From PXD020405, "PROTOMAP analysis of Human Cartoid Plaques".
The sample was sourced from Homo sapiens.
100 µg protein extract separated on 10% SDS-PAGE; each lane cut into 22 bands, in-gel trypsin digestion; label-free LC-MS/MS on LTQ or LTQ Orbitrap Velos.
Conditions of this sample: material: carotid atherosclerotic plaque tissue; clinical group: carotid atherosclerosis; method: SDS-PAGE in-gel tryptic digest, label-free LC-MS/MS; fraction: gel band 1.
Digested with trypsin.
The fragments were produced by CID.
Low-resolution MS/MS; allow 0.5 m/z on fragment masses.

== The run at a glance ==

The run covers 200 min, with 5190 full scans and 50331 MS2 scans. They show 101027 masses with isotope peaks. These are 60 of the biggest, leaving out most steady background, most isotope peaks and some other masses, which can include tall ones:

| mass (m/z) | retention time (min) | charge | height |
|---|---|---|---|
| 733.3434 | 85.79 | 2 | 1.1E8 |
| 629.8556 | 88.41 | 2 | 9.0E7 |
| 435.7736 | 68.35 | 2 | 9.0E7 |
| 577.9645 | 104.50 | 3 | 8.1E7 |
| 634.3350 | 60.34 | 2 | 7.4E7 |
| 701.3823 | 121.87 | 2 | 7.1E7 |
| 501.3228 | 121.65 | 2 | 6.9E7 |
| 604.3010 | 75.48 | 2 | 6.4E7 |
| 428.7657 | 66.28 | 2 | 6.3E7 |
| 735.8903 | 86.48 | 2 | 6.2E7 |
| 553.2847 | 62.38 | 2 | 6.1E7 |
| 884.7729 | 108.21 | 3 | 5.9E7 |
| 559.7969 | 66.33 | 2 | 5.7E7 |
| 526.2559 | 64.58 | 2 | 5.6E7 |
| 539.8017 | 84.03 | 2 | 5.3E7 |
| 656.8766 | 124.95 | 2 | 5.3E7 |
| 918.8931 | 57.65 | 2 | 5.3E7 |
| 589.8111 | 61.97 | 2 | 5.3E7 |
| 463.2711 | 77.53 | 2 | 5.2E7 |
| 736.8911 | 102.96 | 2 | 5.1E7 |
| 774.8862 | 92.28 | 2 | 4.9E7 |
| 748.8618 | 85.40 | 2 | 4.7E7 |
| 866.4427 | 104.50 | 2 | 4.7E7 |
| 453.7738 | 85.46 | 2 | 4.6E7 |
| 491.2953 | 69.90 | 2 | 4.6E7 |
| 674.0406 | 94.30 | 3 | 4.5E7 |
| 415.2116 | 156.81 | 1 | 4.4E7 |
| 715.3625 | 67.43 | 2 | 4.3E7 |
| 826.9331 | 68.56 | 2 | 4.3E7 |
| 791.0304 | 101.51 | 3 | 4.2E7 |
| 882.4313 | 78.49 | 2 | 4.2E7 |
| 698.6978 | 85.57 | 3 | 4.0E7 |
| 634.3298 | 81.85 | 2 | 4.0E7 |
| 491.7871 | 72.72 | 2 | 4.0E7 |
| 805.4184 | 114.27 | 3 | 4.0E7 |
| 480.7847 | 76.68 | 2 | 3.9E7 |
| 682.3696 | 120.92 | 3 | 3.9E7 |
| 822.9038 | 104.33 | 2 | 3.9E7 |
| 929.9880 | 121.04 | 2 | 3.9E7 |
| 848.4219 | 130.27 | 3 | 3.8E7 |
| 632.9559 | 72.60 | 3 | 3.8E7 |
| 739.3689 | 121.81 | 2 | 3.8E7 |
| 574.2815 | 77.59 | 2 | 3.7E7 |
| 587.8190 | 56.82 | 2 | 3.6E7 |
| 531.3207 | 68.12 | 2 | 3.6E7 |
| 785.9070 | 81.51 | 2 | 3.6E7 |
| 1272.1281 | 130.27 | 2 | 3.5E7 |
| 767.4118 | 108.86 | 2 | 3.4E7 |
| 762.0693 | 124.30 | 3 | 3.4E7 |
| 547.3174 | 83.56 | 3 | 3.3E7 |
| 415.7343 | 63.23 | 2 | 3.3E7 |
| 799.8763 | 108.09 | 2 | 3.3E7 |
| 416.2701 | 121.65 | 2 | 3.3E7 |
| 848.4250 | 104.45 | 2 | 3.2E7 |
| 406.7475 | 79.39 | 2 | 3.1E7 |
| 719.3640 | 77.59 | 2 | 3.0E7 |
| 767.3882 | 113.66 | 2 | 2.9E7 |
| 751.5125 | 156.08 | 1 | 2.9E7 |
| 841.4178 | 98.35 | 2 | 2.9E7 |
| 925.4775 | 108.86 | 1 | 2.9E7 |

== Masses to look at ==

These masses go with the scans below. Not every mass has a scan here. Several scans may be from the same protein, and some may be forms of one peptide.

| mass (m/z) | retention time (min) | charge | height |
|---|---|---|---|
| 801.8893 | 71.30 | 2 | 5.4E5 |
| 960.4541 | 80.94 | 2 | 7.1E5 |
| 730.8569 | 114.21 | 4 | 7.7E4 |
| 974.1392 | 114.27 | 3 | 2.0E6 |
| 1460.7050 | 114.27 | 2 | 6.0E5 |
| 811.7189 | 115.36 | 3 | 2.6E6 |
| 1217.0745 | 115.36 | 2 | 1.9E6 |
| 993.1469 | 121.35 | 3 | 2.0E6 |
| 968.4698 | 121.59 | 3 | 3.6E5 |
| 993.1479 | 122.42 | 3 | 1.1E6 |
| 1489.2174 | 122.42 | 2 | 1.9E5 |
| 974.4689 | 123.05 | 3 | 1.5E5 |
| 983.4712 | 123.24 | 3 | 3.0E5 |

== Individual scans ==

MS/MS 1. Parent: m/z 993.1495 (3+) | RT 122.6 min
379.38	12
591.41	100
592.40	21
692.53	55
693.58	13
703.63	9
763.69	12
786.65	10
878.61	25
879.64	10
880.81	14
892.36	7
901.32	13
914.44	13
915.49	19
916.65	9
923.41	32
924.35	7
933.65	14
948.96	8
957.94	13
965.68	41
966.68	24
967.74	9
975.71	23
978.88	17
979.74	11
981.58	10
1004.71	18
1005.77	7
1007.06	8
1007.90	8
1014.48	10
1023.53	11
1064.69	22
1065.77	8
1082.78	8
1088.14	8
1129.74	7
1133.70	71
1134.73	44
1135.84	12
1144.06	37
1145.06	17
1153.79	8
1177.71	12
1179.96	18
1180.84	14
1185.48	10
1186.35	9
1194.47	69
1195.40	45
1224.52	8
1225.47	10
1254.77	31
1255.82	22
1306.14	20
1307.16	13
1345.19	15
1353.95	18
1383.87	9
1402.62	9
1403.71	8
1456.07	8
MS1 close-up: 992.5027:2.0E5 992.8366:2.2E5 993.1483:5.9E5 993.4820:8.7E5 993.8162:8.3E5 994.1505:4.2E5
ID: [Carbamidomethyl]-TISATATTEAEPEVDNLLVSDATPDGFR, likely; alternatively TISATATTE[Carbamidomethyl]AEPEVDNLLVSDATPDGFR, unlikely
From: a variant or close relative of Tenascin (TNC, P24821), if the peptide is right
Annotation, taking the likeliest candidate: 379.38 [y3+], 591.41 [y5+], 592.40 [y5+ 13C], 692.53 [y6+], 693.58 [y6+ 13C], 703.63 [b7+], 763.69 [y7+], 786.65 [b8-H2O+], 878.61 [y8+], 879.64 [y8+ 13C], 892.36 [b17-H2O++], 901.32 [b17++], 923.41 [y17++], 933.65 [b9+], 957.94 [b18++], 965.68 [y9+], 966.68 [y9+ 13C], 1004.71 [b10+], 1005.77 [b10+ 13C], 1007.06 [b19++], 1064.69 [y10+], 1065.77 [y10+ 13C], 1133.70 [b11+], 1134.73 [b11+ 13C], 1177.71 [y11+], 1185.48 [b23-H2O++], 1194.47 [b23++], 1224.52 [y23++], 1353.95 [y26++], 1402.62 [b27++]

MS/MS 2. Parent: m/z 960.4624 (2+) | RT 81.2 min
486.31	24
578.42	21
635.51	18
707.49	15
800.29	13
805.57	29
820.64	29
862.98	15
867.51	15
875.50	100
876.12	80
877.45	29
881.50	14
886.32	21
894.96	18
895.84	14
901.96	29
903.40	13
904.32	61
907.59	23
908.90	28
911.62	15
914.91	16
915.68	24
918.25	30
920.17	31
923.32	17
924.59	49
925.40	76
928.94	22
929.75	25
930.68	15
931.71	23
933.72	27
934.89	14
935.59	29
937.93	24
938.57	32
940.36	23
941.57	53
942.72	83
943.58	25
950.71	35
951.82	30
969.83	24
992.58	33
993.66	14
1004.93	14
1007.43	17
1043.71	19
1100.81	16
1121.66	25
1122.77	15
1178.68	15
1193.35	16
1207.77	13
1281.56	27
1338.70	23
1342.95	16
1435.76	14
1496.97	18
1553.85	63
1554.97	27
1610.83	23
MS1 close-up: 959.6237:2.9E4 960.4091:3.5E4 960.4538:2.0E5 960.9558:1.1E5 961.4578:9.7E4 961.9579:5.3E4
ID: [Carbamidomethyl]-LPVGSQC[Carbamidomethyl]SVDLESASGEK, unlikely
From: Tenascin (TNC, P24821), if the peptide is right
Annotation: 578.42 [y6+], 707.49 [y7+], 820.64 [y8+], 875.50 [y17++], 935.59 [y9+], 1121.66 [y11+], 1122.77 [y11+ 13C], 1281.56 [y12+], 1553.85 [y15+], 1554.97 [y15+ 13C]

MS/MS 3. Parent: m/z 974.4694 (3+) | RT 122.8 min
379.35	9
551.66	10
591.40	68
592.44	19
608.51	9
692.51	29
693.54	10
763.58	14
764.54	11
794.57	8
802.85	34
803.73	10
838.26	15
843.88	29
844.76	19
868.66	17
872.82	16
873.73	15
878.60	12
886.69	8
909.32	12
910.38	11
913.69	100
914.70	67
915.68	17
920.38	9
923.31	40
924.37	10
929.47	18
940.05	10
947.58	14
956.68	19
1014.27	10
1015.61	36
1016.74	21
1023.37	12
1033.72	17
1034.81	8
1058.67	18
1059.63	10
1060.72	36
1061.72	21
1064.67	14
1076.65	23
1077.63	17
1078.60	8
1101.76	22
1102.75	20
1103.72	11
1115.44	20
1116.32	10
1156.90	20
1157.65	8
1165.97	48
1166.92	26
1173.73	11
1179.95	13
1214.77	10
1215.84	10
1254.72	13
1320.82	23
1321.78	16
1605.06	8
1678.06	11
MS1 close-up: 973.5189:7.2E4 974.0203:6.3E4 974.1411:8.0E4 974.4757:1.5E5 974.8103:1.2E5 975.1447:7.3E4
ID: TISATATTEAEPEVDN[Deamidated]LLVSDATPDGFR, likely
From: a variant or close relative of Tenascin (TNC, P24821), if the peptide is right
Annotation: 379.35 [y3+], 591.40 [y5+], 592.44 [y5+ 13C], 692.51 [y6+], 693.54 [y6+ 13C], 763.58 [y7+], 878.60 [y8+], 923.31 [y17++], 929.47 [b18++ or b10-H2O+], 947.58 [b10+], 1058.67 [b11-H2O+], 1059.63 [b11-H2O+ 13C], 1064.67 [y10+], 1076.65 [b11+], 1077.63 [b11+ 13C], 1165.97 [b23++], 1173.73 [b12+], 1214.77 [b24++], 1215.84 [y23-H2O++]

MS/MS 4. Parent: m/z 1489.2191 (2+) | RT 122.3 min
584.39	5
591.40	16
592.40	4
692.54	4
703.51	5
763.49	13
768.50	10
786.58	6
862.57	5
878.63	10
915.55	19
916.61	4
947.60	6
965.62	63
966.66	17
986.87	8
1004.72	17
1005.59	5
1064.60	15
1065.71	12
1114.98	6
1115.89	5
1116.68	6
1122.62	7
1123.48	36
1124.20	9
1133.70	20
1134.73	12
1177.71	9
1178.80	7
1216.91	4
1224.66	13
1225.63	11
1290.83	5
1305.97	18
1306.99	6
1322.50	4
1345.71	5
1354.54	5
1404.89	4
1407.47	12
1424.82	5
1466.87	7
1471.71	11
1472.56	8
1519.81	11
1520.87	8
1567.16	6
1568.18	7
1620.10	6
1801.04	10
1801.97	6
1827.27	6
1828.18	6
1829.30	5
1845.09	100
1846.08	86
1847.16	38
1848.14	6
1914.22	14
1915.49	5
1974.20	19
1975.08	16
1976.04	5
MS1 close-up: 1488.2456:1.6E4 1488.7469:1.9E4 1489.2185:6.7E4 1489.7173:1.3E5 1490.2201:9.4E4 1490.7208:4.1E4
ID: [Carbamidomethyl]-TISATATTEAEPEVDNLLVSDATPDGFR, unlikely
From: a variant or close relative of Tenascin (TNC, P24821), if the peptide is right
Annotation: 584.39 [b6-H2O+], 591.40 [y5+], 592.40 [y5+ 13C], 692.54 [y6+], 703.51 [b7+], 763.49 [y7+], 786.58 [b8-H2O+], 878.63 [y8+], 915.55 [b9-H2O+], 916.61 [b9-H2O+ 13C], 947.60 [y9-H2O+], 965.62 [y9+], 966.66 [y9+ 13C], 1004.72 [b10+], 1005.59 [b10+ 13C], 1064.60 [y10+], 1065.71 [y10+ 13C], 1116.68 [b11-NH3+], 1133.70 [b11+], 1134.73 [b11+ 13C], 1177.71 [y11+], 1178.80 [y11+ 13C], 1290.83 [y12+], 1404.89 [y13+], 1519.81 [y14+], 1520.87 [y14+ 13C], 1801.04 [b17+], 1801.97 [b17+ 13C], 1845.09 [y17+], 1846.08 [y17+ 13C], 1914.22 [b18+], 1974.20 [y18+], 1975.08 [y18+ 13C]

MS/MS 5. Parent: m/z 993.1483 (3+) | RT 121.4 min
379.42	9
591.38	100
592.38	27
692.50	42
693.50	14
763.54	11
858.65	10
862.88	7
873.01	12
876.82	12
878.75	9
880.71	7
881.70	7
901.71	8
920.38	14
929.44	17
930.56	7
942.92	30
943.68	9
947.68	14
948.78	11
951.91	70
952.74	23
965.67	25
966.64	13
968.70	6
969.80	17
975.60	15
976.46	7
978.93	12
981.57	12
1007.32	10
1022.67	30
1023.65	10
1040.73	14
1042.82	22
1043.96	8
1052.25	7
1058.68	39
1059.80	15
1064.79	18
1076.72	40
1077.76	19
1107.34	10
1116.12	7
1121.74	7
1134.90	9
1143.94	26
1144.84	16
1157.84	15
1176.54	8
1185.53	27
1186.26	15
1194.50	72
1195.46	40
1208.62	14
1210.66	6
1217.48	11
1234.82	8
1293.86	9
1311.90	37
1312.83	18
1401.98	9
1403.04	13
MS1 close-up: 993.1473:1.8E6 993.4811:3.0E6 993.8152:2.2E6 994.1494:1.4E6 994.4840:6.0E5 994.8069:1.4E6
ID: TISATATTEAEPEVD[Carbamidomethyl]NLLVSDATPDGFR, unlikely; alternatively TISATATTEAEPE[Carbamidomethyl]VDNLLVSDATPDGFR, unlikely; alternatively TISATATTEAEPEVDNLLVSD[Carbamidomethyl]ATPDGFR, unlikely
From: a variant or close relative of Tenascin (TNC, P24821), if the peptide is right
Annotation, taking the likeliest candidate: 379.42 [y3+], 591.38 [y5+], 592.38 [y5+ 13C], 692.50 [y6+], 693.50 [y6+ 13C], 763.54 [y7+], 858.65 [b9-H2O+], 878.75 [y8+], 947.68 [b10+], 948.78 [b10+ 13C], 951.91 [y17++], 965.67 [y9+], 966.64 [y9+ 13C], 1007.32 [b19++ or y18-H2O++], 1058.68 [b11-H2O+], 1059.80 [b11-H2O+ 13C], 1064.79 [y10+], 1076.72 [b11+], 1077.76 [b11+ 13C], 1107.34 [y20-H2O++], 1116.12 [y20++], 1134.90 [b22-H2O++], 1143.94 [b22++], 1157.84 [y21-H2O++], 1185.53 [b23-H2O++], 1194.50 [b23++], 1217.48 [y22++], 1401.98 [b14+]

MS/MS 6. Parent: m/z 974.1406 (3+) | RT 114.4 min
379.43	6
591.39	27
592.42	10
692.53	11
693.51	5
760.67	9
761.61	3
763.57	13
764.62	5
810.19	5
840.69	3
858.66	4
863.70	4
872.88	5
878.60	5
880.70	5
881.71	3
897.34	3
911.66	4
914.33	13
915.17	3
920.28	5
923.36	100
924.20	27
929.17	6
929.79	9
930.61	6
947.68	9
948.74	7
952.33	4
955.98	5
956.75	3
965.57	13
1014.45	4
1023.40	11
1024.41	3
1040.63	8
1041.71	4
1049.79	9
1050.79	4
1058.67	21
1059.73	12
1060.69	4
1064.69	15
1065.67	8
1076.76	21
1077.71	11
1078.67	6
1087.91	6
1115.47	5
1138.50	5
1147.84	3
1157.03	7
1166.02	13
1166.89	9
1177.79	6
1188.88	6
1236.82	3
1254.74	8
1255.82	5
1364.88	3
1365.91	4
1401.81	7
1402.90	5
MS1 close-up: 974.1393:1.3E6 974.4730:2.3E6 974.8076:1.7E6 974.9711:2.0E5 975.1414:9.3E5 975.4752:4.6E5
ID: TISATATTEAEPEVDNLLVSDATPDGFR, confident
From: a variant or close relative of Tenascin (TNC, P24821)
Annotation: 379.43 [y3+], 591.39 [y5+], 592.42 [y5+ 13C], 692.53 [y6+], 693.51 [y6+ 13C], 760.67 [y14++], 763.57 [y7+], 764.62 [y7+ 13C], 810.19 [y15++], 858.66 [b9-H2O+], 878.60 [y8+], 914.33 [y17-H2O++], 923.36 [y17++], 929.17 [b18++], 947.68 [b10+], 948.74 [b10+ 13C], 965.57 [y9+], 1023.40 [y19++], 1058.67 [b11-H2O+], 1059.73 [b11-H2O+ 13C], 1064.69 [y10+], 1065.67 [y10+ 13C], 1076.76 [b11+], 1077.71 [b11+ 13C], 1087.91 [y20++], 1166.02 [b23++], 1177.79 [y11+], 1188.88 [y22++], 1364.88 [b27-H2O++], 1401.81 [b14+], 1402.90 [b14+ 13C]

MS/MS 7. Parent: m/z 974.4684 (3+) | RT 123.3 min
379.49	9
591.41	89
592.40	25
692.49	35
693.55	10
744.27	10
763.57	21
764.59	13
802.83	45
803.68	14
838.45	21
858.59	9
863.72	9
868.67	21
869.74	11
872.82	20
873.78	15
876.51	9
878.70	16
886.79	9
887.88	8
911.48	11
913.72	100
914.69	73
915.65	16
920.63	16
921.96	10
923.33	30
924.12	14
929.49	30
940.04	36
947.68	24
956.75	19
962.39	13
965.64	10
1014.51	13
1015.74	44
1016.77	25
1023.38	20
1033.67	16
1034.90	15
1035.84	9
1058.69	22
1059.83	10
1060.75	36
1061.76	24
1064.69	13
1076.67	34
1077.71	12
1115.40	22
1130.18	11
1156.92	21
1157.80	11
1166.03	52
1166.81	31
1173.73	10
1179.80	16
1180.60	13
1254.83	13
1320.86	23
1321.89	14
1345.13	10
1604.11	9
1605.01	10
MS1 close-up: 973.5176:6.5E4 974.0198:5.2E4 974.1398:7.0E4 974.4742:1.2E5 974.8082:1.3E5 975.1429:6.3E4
ID: TISATATTEAEPEVDN[Deamidated]LLVSDATPDGFR, possible
From: a variant or close relative of Tenascin (TNC, P24821), if the peptide is right
Annotation: 379.49 [y3+], 591.41 [y5+], 592.40 [y5+ 13C], 692.49 [y6+], 693.55 [y6+ 13C], 763.57 [y7+], 764.59 [y7+ 13C], 858.59 [b9-H2O+], 876.51 [b9+], 920.63 [b18-H2O++], 947.68 [b10+], 965.64 [y9+], 1058.69 [b11-H2O+], 1059.83 [b11-H2O+ 13C], 1064.69 [y10+], 1076.67 [b11+], 1077.71 [b11+ 13C], 1166.03 [b23++], 1173.73 [b12+]

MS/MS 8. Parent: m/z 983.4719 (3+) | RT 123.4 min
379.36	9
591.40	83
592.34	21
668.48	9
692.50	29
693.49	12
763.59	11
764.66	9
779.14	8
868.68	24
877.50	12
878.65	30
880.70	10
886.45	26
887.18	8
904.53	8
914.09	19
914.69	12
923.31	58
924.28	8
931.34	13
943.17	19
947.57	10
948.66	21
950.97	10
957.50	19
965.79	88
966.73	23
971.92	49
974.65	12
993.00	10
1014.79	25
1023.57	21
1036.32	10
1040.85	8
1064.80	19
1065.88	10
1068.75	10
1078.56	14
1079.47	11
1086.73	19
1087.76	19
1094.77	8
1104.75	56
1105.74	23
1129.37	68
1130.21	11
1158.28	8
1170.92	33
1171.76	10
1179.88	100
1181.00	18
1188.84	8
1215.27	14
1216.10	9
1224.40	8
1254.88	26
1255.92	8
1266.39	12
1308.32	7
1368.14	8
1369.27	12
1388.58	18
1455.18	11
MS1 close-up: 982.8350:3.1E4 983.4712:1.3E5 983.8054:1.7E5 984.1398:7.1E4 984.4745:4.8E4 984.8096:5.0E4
ID: [Formyl]-TISATATTEAEPEVDNLLVSDATPDGFR, unlikely
From: a variant or close relative of Tenascin (TNC, P24821), if the peptide is right
Annotation: 379.36 [y3+], 591.40 [y5+], 592.34 [y5+ 13C], 692.50 [y6+], 693.49 [y6+ 13C], 763.59 [y7+], 878.65 [y8+], 904.53 [b9+], 923.31 [y17++], 943.17 [b18++], 947.57 [y9-H2O+ or a10+], 948.66 [y9-NH3+], 965.79 [y9+], 966.73 [y9+ 13C], 1036.32 [b20++], 1064.80 [y10+], 1065.88 [y10+ 13C], 1086.73 [b11-H2O+], 1104.75 [b11+], 1105.74 [b11+ 13C], 1129.37 [b22++], 1170.92 [b23-H2O++], 1179.88 [b23++], 1188.84 [y22++], 1224.40 [y23++]

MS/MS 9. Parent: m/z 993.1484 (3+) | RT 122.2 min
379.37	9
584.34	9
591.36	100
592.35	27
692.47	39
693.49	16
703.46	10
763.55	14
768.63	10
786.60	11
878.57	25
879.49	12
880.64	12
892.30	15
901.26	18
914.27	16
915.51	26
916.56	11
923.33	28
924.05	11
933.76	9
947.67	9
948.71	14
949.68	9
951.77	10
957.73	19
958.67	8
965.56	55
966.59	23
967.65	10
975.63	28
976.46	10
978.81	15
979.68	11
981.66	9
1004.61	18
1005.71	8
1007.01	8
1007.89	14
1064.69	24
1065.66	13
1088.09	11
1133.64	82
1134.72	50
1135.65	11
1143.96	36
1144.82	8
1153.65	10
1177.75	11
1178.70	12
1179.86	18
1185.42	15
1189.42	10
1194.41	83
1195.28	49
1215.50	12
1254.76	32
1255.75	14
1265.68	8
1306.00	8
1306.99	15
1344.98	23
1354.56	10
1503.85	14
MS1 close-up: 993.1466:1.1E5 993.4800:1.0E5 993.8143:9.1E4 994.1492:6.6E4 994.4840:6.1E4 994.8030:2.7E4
ID: [Carbamidomethyl]-TISATATTEAEPEVDNLLVSDATPDGFR, unlikely
From: a variant or close relative of Tenascin (TNC, P24821), if the peptide is right
Annotation: 379.37 [y3+], 584.34 [b6-H2O+], 591.36 [y5+], 592.35 [y5+ 13C], 692.47 [y6+], 693.49 [y6+ 13C], 703.46 [b7+], 763.55 [y7+], 786.60 [b8-H2O+], 878.57 [y8+], 879.49 [y8+ 13C], 901.26 [b17++], 915.51 [b9-H2O+], 916.56 [b9-H2O+ 13C], 923.33 [y17++], 948.71 [b18-H2O++], 957.73 [b18++], 965.56 [y9+], 966.59 [y9+ 13C], 1004.61 [b10+], 1005.71 [b10+ 13C], 1064.69 [y10+], 1065.66 [y10+ 13C], 1133.64 [b11+], 1134.72 [b11+ 13C], 1143.96 [b22++], 1177.75 [y11+], 1179.86 [y22-H2O++], 1185.42 [b23-H2O++], 1194.41 [b23++]

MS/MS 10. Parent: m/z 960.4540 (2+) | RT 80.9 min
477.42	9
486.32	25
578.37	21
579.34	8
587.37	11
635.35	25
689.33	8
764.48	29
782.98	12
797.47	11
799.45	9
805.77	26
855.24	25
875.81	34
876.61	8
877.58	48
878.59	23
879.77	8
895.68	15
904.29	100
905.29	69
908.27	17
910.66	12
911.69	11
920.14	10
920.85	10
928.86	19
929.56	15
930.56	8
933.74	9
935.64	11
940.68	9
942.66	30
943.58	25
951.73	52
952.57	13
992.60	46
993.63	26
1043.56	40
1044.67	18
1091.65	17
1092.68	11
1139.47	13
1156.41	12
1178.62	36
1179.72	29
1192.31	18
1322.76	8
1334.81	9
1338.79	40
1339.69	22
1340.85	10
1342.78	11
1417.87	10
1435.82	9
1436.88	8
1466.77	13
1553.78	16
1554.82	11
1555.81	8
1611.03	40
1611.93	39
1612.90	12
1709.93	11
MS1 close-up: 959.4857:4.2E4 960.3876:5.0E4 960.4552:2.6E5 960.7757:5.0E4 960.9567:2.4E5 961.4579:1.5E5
ID: LPVGSQC[Carbamidomethyl]SVDLE[Carbamidomethyl]SASGEK, possible; alternatively LPVGSQC[Carbamidomethyl]SVDLESASGE[Carbamidomethyl]K, unlikely
From: Tenascin (TNC, P24821), if the peptide is right
Annotation, taking the likeliest candidate: 578.37 [y6+], 579.34 [y6+ 13C], 764.48 [y7+], 877.58 [y8+], 878.59 [y8+ 13C], 904.29 [y17++], 910.66 [b9-H2O+], 951.73 [p-H2O++], 992.60 [y9+], 993.63 [y9+ 13C], 1043.56 [b10+], 1044.67 [b10+ 13C], 1091.65 [y10+], 1092.68 [y10+ 13C], 1178.62 [y11+], 1179.72 [y11+ 13C], 1338.79 [y12+], 1339.69 [y12+ 13C], 1342.78 [b12+], 1466.77 [y13+], 1553.78 [y14+], 1554.82 [y14+ 13C], 1611.03 [y15+], 1611.93 [y15+ 13C], 1709.93 [y16+]

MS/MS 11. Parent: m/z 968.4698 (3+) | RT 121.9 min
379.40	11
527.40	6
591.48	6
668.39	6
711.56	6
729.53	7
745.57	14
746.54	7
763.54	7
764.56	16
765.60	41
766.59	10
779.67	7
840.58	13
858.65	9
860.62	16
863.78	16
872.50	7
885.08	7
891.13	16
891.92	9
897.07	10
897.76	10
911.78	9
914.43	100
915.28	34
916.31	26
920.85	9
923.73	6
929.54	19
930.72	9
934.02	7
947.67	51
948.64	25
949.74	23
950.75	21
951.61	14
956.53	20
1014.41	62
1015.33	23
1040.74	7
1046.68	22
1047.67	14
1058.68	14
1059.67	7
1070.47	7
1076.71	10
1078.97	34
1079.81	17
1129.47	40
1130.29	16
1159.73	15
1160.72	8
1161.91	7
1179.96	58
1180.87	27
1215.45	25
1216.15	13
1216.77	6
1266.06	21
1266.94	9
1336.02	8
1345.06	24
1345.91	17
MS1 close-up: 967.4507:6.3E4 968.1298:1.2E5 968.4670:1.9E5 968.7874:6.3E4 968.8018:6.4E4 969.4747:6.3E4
ID: not identified

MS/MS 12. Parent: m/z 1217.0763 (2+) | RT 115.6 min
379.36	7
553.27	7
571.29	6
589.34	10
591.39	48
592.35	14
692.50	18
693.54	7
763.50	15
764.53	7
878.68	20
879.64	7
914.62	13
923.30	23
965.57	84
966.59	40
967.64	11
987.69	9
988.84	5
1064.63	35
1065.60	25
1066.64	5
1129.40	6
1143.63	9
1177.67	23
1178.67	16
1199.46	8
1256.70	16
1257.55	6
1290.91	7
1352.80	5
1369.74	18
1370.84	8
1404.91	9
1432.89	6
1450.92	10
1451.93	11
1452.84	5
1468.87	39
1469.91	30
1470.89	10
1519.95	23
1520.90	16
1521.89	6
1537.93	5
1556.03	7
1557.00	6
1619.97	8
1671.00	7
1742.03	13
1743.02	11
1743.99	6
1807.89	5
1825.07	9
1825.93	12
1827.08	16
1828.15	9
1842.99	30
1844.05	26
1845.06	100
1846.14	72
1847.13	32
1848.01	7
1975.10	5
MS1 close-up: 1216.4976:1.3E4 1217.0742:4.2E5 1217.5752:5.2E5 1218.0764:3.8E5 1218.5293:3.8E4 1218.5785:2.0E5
ID: ASTEAEPEVDNLLVSDATPDGFR, confident
From: a variant or close relative of Tenascin (TNC, P24821)
Annotation: 379.36 [y3+], 571.29 [b6-H2O+], 589.34 [b6+], 591.39 [y5+], 592.35 [y5+ 13C], 692.50 [y6+], 693.54 [y6+ 13C], 763.50 [y7+], 764.53 [y7+ 13C], 878.68 [y8+], 879.64 [y8+ 13C], 914.62 [b9+], 923.30 [y17++], 965.57 [y9+], 966.59 [y9+ 13C], 987.69 [y18++], 1064.63 [y10+], 1065.60 [y10+ 13C], 1129.40 [y21-H2O++], 1143.63 [b11+], 1177.67 [y11+], 1178.67 [y11+ 13C], 1256.70 [b12+], 1257.55 [b12+ 13C], 1290.91 [y12+], 1352.80 [b13-NH3+], 1369.74 [b13+], 1370.84 [b13+ 13C], 1404.91 [y13+], 1450.92 [b14-H2O+], 1468.87 [b14+], 1469.91 [b14+ 13C], 1519.95 [y14+], 1520.90 [y14+ 13C], 1537.93 [b15-H2O+], 1556.03 [b15+], 1557.00 [b15+ 13C], 1671.00 [b16+], 1742.03 [b17+], 1743.02 [b17+ 13C], 1825.07 [b18-H2O+], 1825.93 [b18-NH3+], 1827.08 [y17-H2O+], 1828.15 [y17-H2O+ 13C], 1842.99 [b18+], 1844.05 [b18+ 13C], 1845.06 [y17+], 1846.14 [y17+ 13C]

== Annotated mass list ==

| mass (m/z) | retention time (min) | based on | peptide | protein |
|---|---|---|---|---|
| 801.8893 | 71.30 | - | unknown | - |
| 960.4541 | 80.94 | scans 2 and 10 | LPVGSQC[Carbamidomethyl]SVDLE[Carbamidomethyl]SASGEK (only a guess) | TNC, if the peptide is right |
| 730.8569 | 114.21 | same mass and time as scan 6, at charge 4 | TISATATTEAEPEVDNLLVSDATPDGFR | a variant or close relative of TNC |
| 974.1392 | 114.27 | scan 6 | TISATATTEAEPEVDNLLVSDATPDGFR | a variant or close relative of TNC |
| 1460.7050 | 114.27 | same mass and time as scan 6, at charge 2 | TISATATTEAEPEVDNLLVSDATPDGFR | a variant or close relative of TNC |
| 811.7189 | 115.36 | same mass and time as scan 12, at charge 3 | ASTEAEPEVDNLLVSDATPDGFR | a variant or close relative of TNC |
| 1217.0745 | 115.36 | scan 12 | ASTEAEPEVDNLLVSDATPDGFR | a variant or close relative of TNC |
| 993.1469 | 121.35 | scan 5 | TISATATTEAEPEVD[Carbamidomethyl]NLLVSDATPDGFR (only a guess) | a variant or close relative of TNC, if the peptide is right |
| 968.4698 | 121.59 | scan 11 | unknown | - |
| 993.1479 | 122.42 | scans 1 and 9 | [Carbamidomethyl]-TISATATTEAEPEVDNLLVSDATPDGFR (uncertain) | a variant or close relative of TNC, if the peptide is right |
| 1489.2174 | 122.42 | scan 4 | [Carbamidomethyl]-TISATATTEAEPEVDNLLVSDATPDGFR (only a guess) | a variant or close relative of TNC, if the peptide is right |
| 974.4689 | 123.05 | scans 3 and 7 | TISATATTEAEPEVDN[Deamidated]LLVSDATPDGFR (uncertain) | a variant or close relative of TNC, if the peptide is right |
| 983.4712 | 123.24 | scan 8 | [Formyl]-TISATATTEAEPEVDNLLVSDATPDGFR (only a guess) | a variant or close relative of TNC, if the peptide is right |

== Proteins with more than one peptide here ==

- Scans 6 and 12: 2 peptides of Tenascin (TNC, P24821) or of its close relatives. Scans 1, 2, 3, 4, 5, 7, 8, 9 and 10 may belong here too.